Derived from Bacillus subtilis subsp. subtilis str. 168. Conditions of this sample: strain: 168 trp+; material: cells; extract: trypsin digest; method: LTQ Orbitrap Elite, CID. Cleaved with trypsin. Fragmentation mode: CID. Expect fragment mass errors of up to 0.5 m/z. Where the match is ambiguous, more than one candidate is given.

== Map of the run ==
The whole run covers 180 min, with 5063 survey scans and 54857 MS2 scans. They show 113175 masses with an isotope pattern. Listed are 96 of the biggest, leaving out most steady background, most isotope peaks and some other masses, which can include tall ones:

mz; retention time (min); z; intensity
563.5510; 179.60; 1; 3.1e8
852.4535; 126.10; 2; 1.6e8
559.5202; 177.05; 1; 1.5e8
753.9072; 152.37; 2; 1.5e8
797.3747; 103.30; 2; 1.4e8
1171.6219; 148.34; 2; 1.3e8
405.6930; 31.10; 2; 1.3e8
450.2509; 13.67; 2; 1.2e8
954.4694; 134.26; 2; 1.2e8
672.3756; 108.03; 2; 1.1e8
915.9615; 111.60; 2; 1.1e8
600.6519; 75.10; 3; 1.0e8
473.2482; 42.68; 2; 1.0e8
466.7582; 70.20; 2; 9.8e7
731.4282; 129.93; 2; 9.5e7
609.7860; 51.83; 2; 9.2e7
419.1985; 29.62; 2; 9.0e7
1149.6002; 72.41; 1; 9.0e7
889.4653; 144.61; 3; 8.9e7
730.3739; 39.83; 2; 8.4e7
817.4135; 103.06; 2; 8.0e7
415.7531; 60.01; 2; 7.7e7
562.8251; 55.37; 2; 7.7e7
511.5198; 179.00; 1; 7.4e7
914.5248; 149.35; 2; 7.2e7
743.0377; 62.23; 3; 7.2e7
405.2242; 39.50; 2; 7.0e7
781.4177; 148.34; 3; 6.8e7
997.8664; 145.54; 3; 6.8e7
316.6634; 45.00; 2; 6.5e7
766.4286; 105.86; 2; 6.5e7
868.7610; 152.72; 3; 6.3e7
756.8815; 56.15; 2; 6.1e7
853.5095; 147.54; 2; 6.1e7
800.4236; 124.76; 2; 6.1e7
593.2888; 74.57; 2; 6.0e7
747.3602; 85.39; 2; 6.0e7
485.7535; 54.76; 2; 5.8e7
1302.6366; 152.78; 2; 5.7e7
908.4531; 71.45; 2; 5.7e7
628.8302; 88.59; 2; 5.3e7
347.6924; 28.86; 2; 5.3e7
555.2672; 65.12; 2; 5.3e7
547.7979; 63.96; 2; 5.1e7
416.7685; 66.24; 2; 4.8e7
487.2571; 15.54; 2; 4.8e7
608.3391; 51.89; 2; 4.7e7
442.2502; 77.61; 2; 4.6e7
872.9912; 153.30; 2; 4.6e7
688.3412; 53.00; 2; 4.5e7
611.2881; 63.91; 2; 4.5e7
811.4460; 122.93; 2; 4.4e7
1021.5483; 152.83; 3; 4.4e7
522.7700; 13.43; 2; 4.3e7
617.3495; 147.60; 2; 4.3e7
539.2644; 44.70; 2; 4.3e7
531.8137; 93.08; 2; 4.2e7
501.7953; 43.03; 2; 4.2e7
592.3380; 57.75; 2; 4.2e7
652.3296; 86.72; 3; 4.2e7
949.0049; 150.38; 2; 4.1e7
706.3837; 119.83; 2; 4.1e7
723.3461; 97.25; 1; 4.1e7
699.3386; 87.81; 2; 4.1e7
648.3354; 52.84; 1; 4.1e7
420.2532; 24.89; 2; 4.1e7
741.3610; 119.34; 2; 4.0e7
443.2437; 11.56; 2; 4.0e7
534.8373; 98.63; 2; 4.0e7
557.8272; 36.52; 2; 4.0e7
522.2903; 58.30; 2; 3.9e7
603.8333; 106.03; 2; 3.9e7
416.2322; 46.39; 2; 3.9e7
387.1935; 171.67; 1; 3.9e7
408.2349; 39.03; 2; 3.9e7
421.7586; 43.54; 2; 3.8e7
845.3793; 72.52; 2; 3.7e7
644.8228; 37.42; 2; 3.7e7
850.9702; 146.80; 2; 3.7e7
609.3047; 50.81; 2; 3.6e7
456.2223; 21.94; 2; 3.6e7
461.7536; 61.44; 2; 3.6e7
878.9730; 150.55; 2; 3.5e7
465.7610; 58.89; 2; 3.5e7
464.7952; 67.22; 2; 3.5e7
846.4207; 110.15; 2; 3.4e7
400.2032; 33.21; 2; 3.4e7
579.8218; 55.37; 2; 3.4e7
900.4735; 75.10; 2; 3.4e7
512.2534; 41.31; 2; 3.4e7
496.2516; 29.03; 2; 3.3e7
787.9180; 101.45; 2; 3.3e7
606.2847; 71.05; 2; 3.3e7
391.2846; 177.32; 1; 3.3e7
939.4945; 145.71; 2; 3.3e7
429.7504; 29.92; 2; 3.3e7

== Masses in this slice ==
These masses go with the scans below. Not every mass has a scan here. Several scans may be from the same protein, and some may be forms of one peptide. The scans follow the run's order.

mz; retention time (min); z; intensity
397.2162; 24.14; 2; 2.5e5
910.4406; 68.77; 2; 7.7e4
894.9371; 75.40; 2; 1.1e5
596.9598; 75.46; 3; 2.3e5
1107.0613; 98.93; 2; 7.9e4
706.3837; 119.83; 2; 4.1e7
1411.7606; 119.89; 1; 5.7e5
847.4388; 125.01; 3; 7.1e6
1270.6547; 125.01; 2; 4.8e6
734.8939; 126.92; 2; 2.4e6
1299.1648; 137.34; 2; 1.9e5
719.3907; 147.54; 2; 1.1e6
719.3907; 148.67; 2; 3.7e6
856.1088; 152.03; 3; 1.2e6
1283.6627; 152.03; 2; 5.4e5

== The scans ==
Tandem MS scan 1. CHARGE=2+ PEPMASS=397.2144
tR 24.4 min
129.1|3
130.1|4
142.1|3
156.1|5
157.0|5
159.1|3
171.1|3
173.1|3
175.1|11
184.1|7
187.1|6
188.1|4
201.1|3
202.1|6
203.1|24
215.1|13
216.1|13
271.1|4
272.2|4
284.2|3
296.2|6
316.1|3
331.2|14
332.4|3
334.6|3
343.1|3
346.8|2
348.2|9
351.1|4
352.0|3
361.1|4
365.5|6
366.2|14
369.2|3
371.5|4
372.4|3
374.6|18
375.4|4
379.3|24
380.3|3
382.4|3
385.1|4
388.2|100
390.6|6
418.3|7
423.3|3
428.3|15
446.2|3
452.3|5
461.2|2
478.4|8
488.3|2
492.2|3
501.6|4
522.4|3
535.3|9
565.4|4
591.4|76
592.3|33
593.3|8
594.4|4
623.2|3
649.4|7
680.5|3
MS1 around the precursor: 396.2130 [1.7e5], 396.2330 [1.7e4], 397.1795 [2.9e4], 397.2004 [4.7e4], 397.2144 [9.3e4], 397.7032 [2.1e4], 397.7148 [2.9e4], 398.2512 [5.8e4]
Plausible peptides: {"TTYGVPR": "very strong, 99%"}
Source protein: Elongation factor G (fusA, P80868)
Annotated peaks: 175.1 y1 or a2; 203.1 b2; 215.1 y4 2+; 272.2 y2; 348.2 b3-H2O; 366.2 b3; 388.2 parent-H2O 2+; 428.3 y4; 522.4 b5; 591.4 y5; 592.3 y5 isotope

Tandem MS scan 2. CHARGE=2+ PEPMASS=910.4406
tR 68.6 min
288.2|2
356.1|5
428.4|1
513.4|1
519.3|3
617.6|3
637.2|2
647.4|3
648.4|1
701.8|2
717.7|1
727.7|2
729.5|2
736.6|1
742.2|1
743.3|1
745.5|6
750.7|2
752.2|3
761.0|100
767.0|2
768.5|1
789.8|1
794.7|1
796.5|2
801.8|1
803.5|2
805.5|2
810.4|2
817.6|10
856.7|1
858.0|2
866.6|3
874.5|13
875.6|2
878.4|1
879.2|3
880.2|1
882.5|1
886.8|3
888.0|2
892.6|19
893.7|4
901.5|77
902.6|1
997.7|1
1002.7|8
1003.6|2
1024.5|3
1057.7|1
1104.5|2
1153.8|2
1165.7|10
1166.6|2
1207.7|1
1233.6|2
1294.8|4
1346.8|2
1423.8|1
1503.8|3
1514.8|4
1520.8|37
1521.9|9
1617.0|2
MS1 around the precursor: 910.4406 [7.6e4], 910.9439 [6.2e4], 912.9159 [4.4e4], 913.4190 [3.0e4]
Plausible peptides: {"[Carbamidomethyl]-EIPEEYKEQAEELR": "strong, 85%"}
Source protein: Elongation factor G (fusA, P80868)
Annotated peaks: 617.6 y5; 745.5 y6; 761.0 y12 2+; 817.6 y13 2+; 874.5 y7; 875.6 y7 isotope; 901.5 parent-H2O 2+; 1002.7 y8; 1003.6 y8 isotope; 1165.7 y9; 1166.6 y9 isotope; 1294.8 y10; 1503.8 y12-NH3; 1514.8 b12-H2O; 1520.8 y12; 1521.9 y12 isotope

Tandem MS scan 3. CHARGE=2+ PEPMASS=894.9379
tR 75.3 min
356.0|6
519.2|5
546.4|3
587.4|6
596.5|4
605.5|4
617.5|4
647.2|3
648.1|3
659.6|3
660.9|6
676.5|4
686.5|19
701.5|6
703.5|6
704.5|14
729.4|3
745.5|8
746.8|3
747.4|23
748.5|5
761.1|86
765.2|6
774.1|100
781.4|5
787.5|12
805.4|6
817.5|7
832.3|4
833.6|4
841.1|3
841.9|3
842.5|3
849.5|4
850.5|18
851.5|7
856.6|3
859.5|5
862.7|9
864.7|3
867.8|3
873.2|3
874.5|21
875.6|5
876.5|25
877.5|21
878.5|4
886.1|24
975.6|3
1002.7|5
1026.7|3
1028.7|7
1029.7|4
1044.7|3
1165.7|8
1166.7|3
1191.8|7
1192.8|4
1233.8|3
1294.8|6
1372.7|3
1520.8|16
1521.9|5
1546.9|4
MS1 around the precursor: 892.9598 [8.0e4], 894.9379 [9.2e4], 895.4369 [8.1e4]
Against scan 2, this peptide measures about 31.01 Da lighter. Recurring here: scan 2's y6, y7, y8, y9, y10, y12, y12 2+ and y13 2+.
Plausible peptides: {"[Delta:H(2)C(2)]-EIPEEYKEQAEELR": "strong, 90%"}
Source protein: Elongation factor G (fusA, P80868)
Annotated peaks: 546.4 y4; 596.5 a5; 617.5 y5; 745.5 y6; 761.1 y12 2+; 787.5 b6; 817.5 y13 2+; 856.6 y7-H2O; 874.5 y7; 875.6 y7 isotope; 886.1 parent-H2O 2+; 1002.7 y8; 1026.7 b8-H2O; 1044.7 b8; 1165.7 y9; 1166.7 y9 isotope; 1294.8 y10; 1372.7 b11; 1520.8 y12; 1521.9 y12 isotope

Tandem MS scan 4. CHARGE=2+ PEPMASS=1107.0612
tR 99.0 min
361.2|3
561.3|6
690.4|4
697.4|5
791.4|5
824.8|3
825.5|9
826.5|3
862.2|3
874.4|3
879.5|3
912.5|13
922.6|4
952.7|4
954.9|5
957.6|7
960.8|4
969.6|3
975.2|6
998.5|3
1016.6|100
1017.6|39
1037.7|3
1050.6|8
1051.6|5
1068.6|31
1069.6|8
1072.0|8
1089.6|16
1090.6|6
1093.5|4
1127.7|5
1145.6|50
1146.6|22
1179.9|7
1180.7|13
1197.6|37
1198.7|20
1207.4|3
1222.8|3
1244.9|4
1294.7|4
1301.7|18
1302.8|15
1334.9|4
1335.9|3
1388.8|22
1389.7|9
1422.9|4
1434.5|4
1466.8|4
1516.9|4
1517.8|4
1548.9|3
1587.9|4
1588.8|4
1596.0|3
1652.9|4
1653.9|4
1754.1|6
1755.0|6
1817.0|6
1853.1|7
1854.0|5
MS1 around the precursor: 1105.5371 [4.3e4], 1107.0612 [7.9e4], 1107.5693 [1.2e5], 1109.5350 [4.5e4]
Plausible peptides: {"GAVAVLDAQSGVEPQTETVWR": "very strong, 99%"}
Source protein: Elongation factor G (fusA, P80868)
Annotated peaks: 361.2 y2; 561.3 y4; 690.4 y5; 697.4 b8; 791.4 y6; 825.5 b9; 826.5 b9 isotope; 912.5 b10; 969.6 b11; 998.5 y8-H2O; 1016.6 y8; 1017.6 y8 isotope; 1050.6 b12-H2O; 1068.6 b12; 1069.6 b12 isotope; 1127.7 y9-H2O; 1145.6 y9; 1146.6 y9 isotope; 1180.7 b13-NH3; 1197.6 b13; 1198.7 b13 isotope; 1294.7 b14; 1301.7 y11; 1302.8 y11 isotope; 1388.8 y12; 1389.7 y12 isotope; 1422.9 b15; 1516.9 y13; 1517.8 y13 isotope; 1587.9 y14; 1588.8 y14 isotope; 1652.9 b17; 1653.9 b17 isotope; 1754.1 b18; 1755.0 b18 isotope

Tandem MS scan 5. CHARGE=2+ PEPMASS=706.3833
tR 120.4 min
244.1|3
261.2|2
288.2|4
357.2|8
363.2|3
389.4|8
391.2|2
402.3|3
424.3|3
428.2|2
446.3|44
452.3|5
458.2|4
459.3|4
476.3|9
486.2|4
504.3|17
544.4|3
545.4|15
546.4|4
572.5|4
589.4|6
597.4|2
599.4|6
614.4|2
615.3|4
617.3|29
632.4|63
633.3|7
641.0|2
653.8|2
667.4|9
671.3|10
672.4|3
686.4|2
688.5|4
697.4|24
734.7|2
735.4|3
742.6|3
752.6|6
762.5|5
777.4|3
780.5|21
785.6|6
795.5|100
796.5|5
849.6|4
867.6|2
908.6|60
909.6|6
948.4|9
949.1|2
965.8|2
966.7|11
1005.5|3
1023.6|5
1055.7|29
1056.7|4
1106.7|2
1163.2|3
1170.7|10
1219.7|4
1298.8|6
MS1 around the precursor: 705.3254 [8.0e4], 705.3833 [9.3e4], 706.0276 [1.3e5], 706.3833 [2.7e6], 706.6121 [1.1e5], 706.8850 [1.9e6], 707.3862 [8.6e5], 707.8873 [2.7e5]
Plausible peptides: {"IGADFLYSVGTLR": "very strong, 99%"}
Source protein: Elongation factor G (fusA, P80868)
Annotated peaks: 288.2 y2; 357.2 b4; 389.4 y3; 428.2 y4-H2O; 446.3 y4; 476.3 a5; 486.2 b5-H2O; 504.3 b5; 545.4 y5; 546.4 y5 isotope; 589.4 a6; 599.4 b6-H2O; 614.4 y6-H2O; 615.3 y6-NH3; 617.3 b6; 632.4 y6; 633.3 y6 isotope; 697.4 parent-H2O 2+; 762.5 b7-H2O; 777.4 y7-H2O; 780.5 b7; 795.5 y7; 796.5 y7 isotope; 849.6 b8-H2O; 867.6 b8; 908.6 y8; 909.6 y8 isotope; 966.7 b9; 1005.5 b10-H2O; 1023.6 b10; 1055.7 y9; 1056.7 y9 isotope; 1106.7 b11-H2O; 1170.7 y10; 1219.7 b12-H2O; 1298.8 y12

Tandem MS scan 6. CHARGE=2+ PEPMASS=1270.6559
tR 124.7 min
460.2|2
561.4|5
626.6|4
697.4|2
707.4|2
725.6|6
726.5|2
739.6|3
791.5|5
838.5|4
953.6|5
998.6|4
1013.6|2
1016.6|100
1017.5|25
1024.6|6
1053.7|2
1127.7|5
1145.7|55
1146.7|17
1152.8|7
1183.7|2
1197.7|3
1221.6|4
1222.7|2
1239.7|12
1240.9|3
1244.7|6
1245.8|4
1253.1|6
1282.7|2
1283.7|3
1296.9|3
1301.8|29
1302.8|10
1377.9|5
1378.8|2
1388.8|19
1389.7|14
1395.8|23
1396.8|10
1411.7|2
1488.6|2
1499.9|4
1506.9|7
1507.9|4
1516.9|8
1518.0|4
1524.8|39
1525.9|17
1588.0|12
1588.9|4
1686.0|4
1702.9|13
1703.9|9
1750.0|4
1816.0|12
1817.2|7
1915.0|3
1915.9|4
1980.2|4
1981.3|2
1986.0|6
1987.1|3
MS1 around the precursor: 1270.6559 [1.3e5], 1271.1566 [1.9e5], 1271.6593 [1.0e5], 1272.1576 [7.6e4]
Compared with scan 4, the neutral mass is about 327.19 Da heavier. The peaks in common include scan 4's y4, y6, y8, y9, y11, y12, y13 and y14. Shifted by that mass: that scan's b8 to 1024.6 (b11 here), b9 to 1152.8 (b12 here), b10 to 1239.7 (b13 here), b11 to 1296.9 (b14 here), b12 to 1395.8 (b15 here).
Plausible peptides: {"VLDGAVAVLDAQSGVEPQTETVWR": "very strong, 99%"}
Source protein: Elongation factor G (fusA, P80868)
Annotated peaks: 460.2 y3; 561.4 y4; 626.6 b7; 697.4 a8; 707.4 b8-H2O; 725.6 b8; 726.5 b8 isotope; 791.5 y6; 838.5 b9; 953.6 b10; 998.6 y8-H2O; 1016.6 y8; 1017.5 y8 isotope; 1024.6 b11; 1127.7 y9-H2O; 1145.7 y9; 1146.7 y9 isotope; 1152.8 b12; 1239.7 b13; 1240.9 b13 isotope; 1244.7 y10; 1245.8 y10 isotope; 1283.7 y11-H2O; 1296.9 b14; 1301.8 y11; 1302.8 y11 isotope; 1377.9 b15-H2O; 1388.8 y12; 1389.7 y12 isotope; 1395.8 b15; 1396.8 b15 isotope; 1499.9 y13-NH3; 1506.9 b16-H2O; 1516.9 y13; 1518.0 y13 isotope; 1524.8 b16; 1525.9 b16 isotope; 1588.0 y14; 1588.9 y14 isotope; 1702.9 y15; 1703.9 y15 isotope; 1750.0 b18; 1816.0 y16; 1817.2 y16 isotope; 1915.0 y17; 1915.9 y17 isotope; 1980.2 b20; 1981.3 b20 isotope; 1986.0 y18; 1987.1 y18 isotope

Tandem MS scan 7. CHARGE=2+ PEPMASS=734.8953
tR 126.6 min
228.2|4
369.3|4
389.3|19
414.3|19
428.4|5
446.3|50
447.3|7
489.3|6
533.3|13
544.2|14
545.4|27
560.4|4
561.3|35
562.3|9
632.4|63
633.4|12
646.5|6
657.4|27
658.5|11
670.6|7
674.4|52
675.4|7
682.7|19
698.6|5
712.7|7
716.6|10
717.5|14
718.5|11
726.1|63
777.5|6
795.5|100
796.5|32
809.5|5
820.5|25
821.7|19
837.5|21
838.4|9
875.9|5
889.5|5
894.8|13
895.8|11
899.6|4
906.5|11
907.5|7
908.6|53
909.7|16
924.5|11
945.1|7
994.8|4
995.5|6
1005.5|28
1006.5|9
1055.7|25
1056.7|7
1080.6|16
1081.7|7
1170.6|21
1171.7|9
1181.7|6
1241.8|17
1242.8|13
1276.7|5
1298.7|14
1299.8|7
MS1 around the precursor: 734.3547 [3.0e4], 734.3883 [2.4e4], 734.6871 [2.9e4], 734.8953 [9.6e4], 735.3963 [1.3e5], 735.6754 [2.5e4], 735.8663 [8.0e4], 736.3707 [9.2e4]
Against scan 5, this peptide measures about 57.02 Da heavier. Recurring here: that scan's y4, y5, y6, y7, y8, y9, y10 and y12. Moved by the same mass: that scan's b4 to 414.3, b5 to 561.3, b6 to 674.4, b7 to 837.5, b8 to 924.5.
Plausible peptides: {"[Carbamidomethyl]-IGADFLYSVGTLR": "strong, 85%"}
Source protein: Elongation factor G (fusA, P80868)
Annotated peaks: 228.2 b2; 389.3 y3; 414.3 b4; 428.4 y4-H2O; 446.3 y4; 447.3 y4 isotope; 533.3 a5; 545.4 y5; 561.3 b5; 562.3 b5 isotope; 632.4 y6; 633.4 y6 isotope; 646.5 a6; 674.4 b6; 675.4 b6 isotope; 726.1 parent-H2O 2+; 777.5 y7-H2O; 795.5 y7; 796.5 y7 isotope; 809.5 a7; 837.5 b7; 838.4 b7 isotope; 906.5 b8-H2O; 907.5 b8-H2O isotope; 908.6 y8; 909.7 y8 isotope; 924.5 b8; 995.5 a9; 1005.5 b9-H2O; 1006.5 b9-H2O isotope; 1055.7 y9; 1056.7 y9 isotope; 1080.6 b10; 1081.7 b10 isotope; 1170.6 y10; 1171.7 y10 isotope; 1181.7 b11; 1241.8 y11; 1242.8 y11 isotope; 1276.7 b12-H2O; 1298.7 y12; 1299.8 y12 isotope

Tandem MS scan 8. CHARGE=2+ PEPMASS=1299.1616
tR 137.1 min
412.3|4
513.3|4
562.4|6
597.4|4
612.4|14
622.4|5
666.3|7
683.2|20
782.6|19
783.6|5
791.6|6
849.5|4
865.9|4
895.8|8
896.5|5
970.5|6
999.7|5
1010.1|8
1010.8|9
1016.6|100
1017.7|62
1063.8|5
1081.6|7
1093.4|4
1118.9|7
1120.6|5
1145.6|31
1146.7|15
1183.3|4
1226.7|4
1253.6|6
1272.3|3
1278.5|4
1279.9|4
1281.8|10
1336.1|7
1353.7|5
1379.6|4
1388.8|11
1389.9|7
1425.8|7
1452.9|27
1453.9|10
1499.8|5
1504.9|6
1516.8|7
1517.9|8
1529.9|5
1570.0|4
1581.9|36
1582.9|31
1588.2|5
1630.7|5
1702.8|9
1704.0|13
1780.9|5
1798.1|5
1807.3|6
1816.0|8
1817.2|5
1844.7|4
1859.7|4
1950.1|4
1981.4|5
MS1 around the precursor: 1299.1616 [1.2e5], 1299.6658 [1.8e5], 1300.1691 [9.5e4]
Relative to scan 6, this peptide measures about 57.01 Da heavier. Shared peaks include scan 6's y6, y8, y9, y12, y13, y15 and y16. Moved by the same mass: that scan's b7 to 683.2, b8 to 782.6, b9 to 895.8, b10 to 1010.8, b11 to 1081.6.
Plausible peptides: {"[Carbamidomethyl]-VLDGAVAVLDAQSGVEPQTETVWR": "moderate, 75%"}
Source protein: Elongation factor G (fusA, P80868), if the peptide is right
Annotated peaks: 513.3 b5; 612.4 b6; 683.2 b7; 782.6 b8; 783.6 b8 isotope; 791.6 y6; 895.8 b9; 999.7 y8-NH3; 1010.8 b10; 1016.6 y8; 1017.7 y8 isotope; 1063.8 b11-H2O; 1081.6 b11; 1145.6 y9; 1146.7 y9 isotope; 1226.7 y10-H2O; 1279.9 b13-NH3; 1353.7 b14; 1388.8 y12; 1389.9 y12 isotope; 1452.9 b15; 1453.9 b15 isotope; 1499.8 y13-NH3; 1516.8 y13; 1517.9 y13 isotope; 1570.0 y14-H2O; 1581.9 b16; 1582.9 b16 isotope; 1702.8 y15; 1816.0 y16; 1817.2 y16 isotope

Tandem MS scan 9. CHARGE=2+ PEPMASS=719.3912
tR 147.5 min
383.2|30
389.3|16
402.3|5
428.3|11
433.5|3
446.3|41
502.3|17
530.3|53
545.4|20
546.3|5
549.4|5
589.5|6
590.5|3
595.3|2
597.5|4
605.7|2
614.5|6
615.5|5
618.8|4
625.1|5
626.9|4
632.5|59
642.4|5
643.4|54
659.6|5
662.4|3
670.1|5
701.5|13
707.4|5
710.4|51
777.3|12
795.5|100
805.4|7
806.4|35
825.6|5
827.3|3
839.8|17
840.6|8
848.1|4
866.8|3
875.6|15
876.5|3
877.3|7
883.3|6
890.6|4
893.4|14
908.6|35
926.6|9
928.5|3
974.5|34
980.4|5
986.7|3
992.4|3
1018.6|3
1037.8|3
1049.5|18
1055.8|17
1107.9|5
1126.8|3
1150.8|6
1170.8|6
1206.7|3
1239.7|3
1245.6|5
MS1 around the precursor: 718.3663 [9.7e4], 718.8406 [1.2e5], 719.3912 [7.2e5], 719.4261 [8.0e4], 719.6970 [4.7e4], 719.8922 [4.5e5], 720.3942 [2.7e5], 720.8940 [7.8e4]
Relative to scan 5, this peptide measures about 26.02 Da heavier. The peaks in common include scan 5's y3, y4, y5, y6, y7, y8 and y9. Moved by the same mass: that scan's b4 to 383.2, b5 to 530.3, b6 to 643.4, b7 to 806.4, b8 to 893.4.
Plausible peptides: {"[Delta:H(2)C(2)]-IGADFLYSVGTLR": "strong, 90%"}
Source protein: Elongation factor G (fusA, P80868)
Annotated peaks: 383.2 b4; 389.3 y3; 428.3 y4-H2O; 446.3 y4; 502.3 a5; 530.3 b5; 545.4 y5; 546.3 y5 isotope; 632.5 y6; 643.4 b6; 710.4 parent-H2O 2+; 795.5 y7; 806.4 b7; 890.6 y8-H2O; 893.4 b8; 908.6 y8; 974.5 b9-H2O; 1049.5 b10; 1055.8 y9; 1245.6 b12-H2O

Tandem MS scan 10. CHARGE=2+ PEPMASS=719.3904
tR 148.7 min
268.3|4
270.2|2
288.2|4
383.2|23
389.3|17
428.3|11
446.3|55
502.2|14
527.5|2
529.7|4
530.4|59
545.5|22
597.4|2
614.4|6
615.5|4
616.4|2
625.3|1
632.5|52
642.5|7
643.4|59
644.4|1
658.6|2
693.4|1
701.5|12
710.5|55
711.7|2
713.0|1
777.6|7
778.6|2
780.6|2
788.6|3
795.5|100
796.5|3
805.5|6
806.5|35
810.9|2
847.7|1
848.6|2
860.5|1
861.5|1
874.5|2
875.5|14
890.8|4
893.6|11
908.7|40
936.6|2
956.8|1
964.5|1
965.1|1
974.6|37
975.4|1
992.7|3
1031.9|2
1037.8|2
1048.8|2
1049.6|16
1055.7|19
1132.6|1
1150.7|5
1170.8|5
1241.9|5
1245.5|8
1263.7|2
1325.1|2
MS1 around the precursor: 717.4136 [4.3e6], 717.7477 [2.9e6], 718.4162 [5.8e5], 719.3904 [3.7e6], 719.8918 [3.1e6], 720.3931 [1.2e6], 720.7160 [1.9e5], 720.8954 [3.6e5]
Same precursor as scan 9. Recurring here: scan 9's b10, y3, y4, y5, y6, y7, y8 and y9.
Plausible peptides: {"[Delta:H(2)C(2)]-IGADFLYSVGTLR": "strong, 90%"}
Source protein: Elongation factor G (fusA, P80868)
Annotated peaks: 268.3 b3; 288.2 y2; 383.2 b4; 389.3 y3; 428.3 y4-H2O; 446.3 y4; 502.2 a5; 527.5 y5-H2O; 530.4 b5; 545.5 y5; 614.4 y6-H2O; 632.5 y6; 643.4 b6; 644.4 b6 isotope; 710.5 parent-H2O 2+; 777.6 y7-H2O; 778.6 y7-H2O isotope; 788.6 b7-H2O; 795.5 y7; 796.5 y7 isotope; 806.5 b7; 875.5 b8-H2O; 893.6 b8; 908.7 y8; 974.6 b9-H2O; 992.7 b9; 1037.8 y9-H2O; 1049.6 b10; 1055.7 y9; 1132.6 b11-H2O; 1150.7 b11; 1170.8 y10; 1241.9 y11

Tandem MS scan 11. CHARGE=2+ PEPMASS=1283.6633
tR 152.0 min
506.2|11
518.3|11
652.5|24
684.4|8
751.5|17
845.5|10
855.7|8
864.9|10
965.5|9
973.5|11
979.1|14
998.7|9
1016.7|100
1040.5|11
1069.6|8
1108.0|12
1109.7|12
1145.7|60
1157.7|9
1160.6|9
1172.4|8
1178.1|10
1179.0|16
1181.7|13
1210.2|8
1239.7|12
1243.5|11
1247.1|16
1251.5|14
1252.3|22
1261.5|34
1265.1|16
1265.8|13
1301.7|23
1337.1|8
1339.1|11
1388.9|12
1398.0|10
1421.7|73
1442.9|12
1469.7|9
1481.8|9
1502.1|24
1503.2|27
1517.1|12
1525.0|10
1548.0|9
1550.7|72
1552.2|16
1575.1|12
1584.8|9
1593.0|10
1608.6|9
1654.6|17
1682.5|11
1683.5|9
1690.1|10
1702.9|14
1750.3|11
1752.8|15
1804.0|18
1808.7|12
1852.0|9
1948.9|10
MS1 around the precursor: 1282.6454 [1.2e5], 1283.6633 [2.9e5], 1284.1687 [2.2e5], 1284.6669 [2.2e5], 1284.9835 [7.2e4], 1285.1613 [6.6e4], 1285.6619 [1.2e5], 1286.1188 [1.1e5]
Plausible peptides: {"[Delta:H(2)C(2)]-VLDGAVAVLDAQSGVEPQTETVWR": "weak, 40%"}
Source protein: Elongation factor G (fusA, P80868), if the peptide is right
Annotated peaks: 652.5 b7; 751.5 b8; 998.7 y8-H2O; 1016.7 y8; 1145.7 y9; 1265.8 b13; 1301.7 y11; 1388.9 y12; 1421.7 b15; 1517.1 y13; 1550.7 b16; 1702.9 y15

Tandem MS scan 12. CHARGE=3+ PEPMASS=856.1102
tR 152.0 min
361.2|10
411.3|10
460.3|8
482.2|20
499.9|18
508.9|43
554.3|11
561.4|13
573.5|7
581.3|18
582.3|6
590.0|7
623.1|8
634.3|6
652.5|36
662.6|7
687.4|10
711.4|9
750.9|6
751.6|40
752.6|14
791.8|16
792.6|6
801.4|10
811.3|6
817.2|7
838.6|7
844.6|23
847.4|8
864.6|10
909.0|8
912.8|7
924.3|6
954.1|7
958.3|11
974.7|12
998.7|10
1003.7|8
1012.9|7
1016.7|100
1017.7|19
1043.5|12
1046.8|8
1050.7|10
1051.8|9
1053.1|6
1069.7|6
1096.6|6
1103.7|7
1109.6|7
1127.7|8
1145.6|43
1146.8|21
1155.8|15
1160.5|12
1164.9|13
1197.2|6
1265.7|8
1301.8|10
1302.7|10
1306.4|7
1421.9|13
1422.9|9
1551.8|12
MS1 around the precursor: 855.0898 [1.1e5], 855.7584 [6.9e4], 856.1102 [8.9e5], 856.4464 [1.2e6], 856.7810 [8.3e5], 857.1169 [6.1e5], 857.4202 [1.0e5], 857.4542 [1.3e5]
Relative to scan 6, the neutral mass is about 26.01 Da heavier. Recurring here: that scan's y3, y4, y8, y9 and y11. Moved by the same mass: scan 6's b7 to 652.5, b8 to 751.6, b9 to 864.6, b11 to 1050.7, b13 to 1265.7.
Plausible peptides: {"[Delta:H(2)C(2)]-VLDGAVAVLDAQSGVEPQTETVWR": "strong, 90%"}
Source protein: Elongation factor G (fusA, P80868)
Annotated peaks: 361.2 y2; 411.3 b4; 460.3 y3; 482.2 b5; 508.9 y8 2+; 561.4 y4; 573.5 y9 2+; 581.3 b6 or b12-H2O 2+; 590.0 b12 2+; 623.1 y10 2+; 652.5 b7; 711.4 b15 2+; 751.6 b8; 752.6 b8 isotope; 864.6 b9; 958.3 y17 2+; 998.7 y8-H2O; 1003.7 b20 2+; 1016.7 y8; 1017.7 y8 isotope; 1043.5 y19 2+; 1050.7 b11; 1069.7 y20-H2O 2+; 1103.7 b22 2+; 1127.7 y9-H2O; 1145.6 y9; 1146.8 y9 isotope; 1155.8 y22-H2O 2+; 1164.9 y22 2+; 1265.7 b13; 1301.8 y11; 1302.7 y11 isotope; 1421.9 b15; 1422.9 b15 isotope

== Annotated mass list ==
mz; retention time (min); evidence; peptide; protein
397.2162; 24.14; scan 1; TTYGVPR; fusA
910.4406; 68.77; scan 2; [Carbamidomethyl]-EIPEEYKEQAEELR; fusA
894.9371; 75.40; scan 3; [Delta:H(2)C(2)]-EIPEEYKEQAEELR; fusA
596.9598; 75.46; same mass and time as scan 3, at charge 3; [Delta:H(2)C(2)]-EIPEEYKEQAEELR; fusA
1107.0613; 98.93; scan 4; GAVAVLDAQSGVEPQTETVWR; fusA
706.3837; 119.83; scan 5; IGADFLYSVGTLR; fusA
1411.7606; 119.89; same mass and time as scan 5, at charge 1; IGADFLYSVGTLR; fusA
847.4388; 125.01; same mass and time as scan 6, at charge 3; VLDGAVAVLDAQSGVEPQTETVWR; fusA
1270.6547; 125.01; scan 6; VLDGAVAVLDAQSGVEPQTETVWR; fusA
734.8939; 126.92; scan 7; [Carbamidomethyl]-IGADFLYSVGTLR; fusA
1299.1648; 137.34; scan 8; [Carbamidomethyl]-VLDGAVAVLDAQSGVEPQTETVWR (uncertain); fusA, if the peptide is right
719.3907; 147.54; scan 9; [Delta:H(2)C(2)]-IGADFLYSVGTLR; fusA
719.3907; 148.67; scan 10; [Delta:H(2)C(2)]-IGADFLYSVGTLR; fusA
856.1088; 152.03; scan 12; [Delta:H(2)C(2)]-VLDGAVAVLDAQSGVEPQTETVWR; fusA
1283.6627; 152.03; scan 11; [Delta:H(2)C(2)]-VLDGAVAVLDAQSGVEPQTETVWR (only a guess); fusA, if the peptide is right

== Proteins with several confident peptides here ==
- Scans 1, 2, 3, 4, 5, 6, 7, 9, 10 and 12: 5 peptides of Elongation factor G (fusA, P80868). These scans cover residues 98-121, 124-130, 140-152 and 198-211 of its 692 residues. Scans 8 and 11 may belong here too.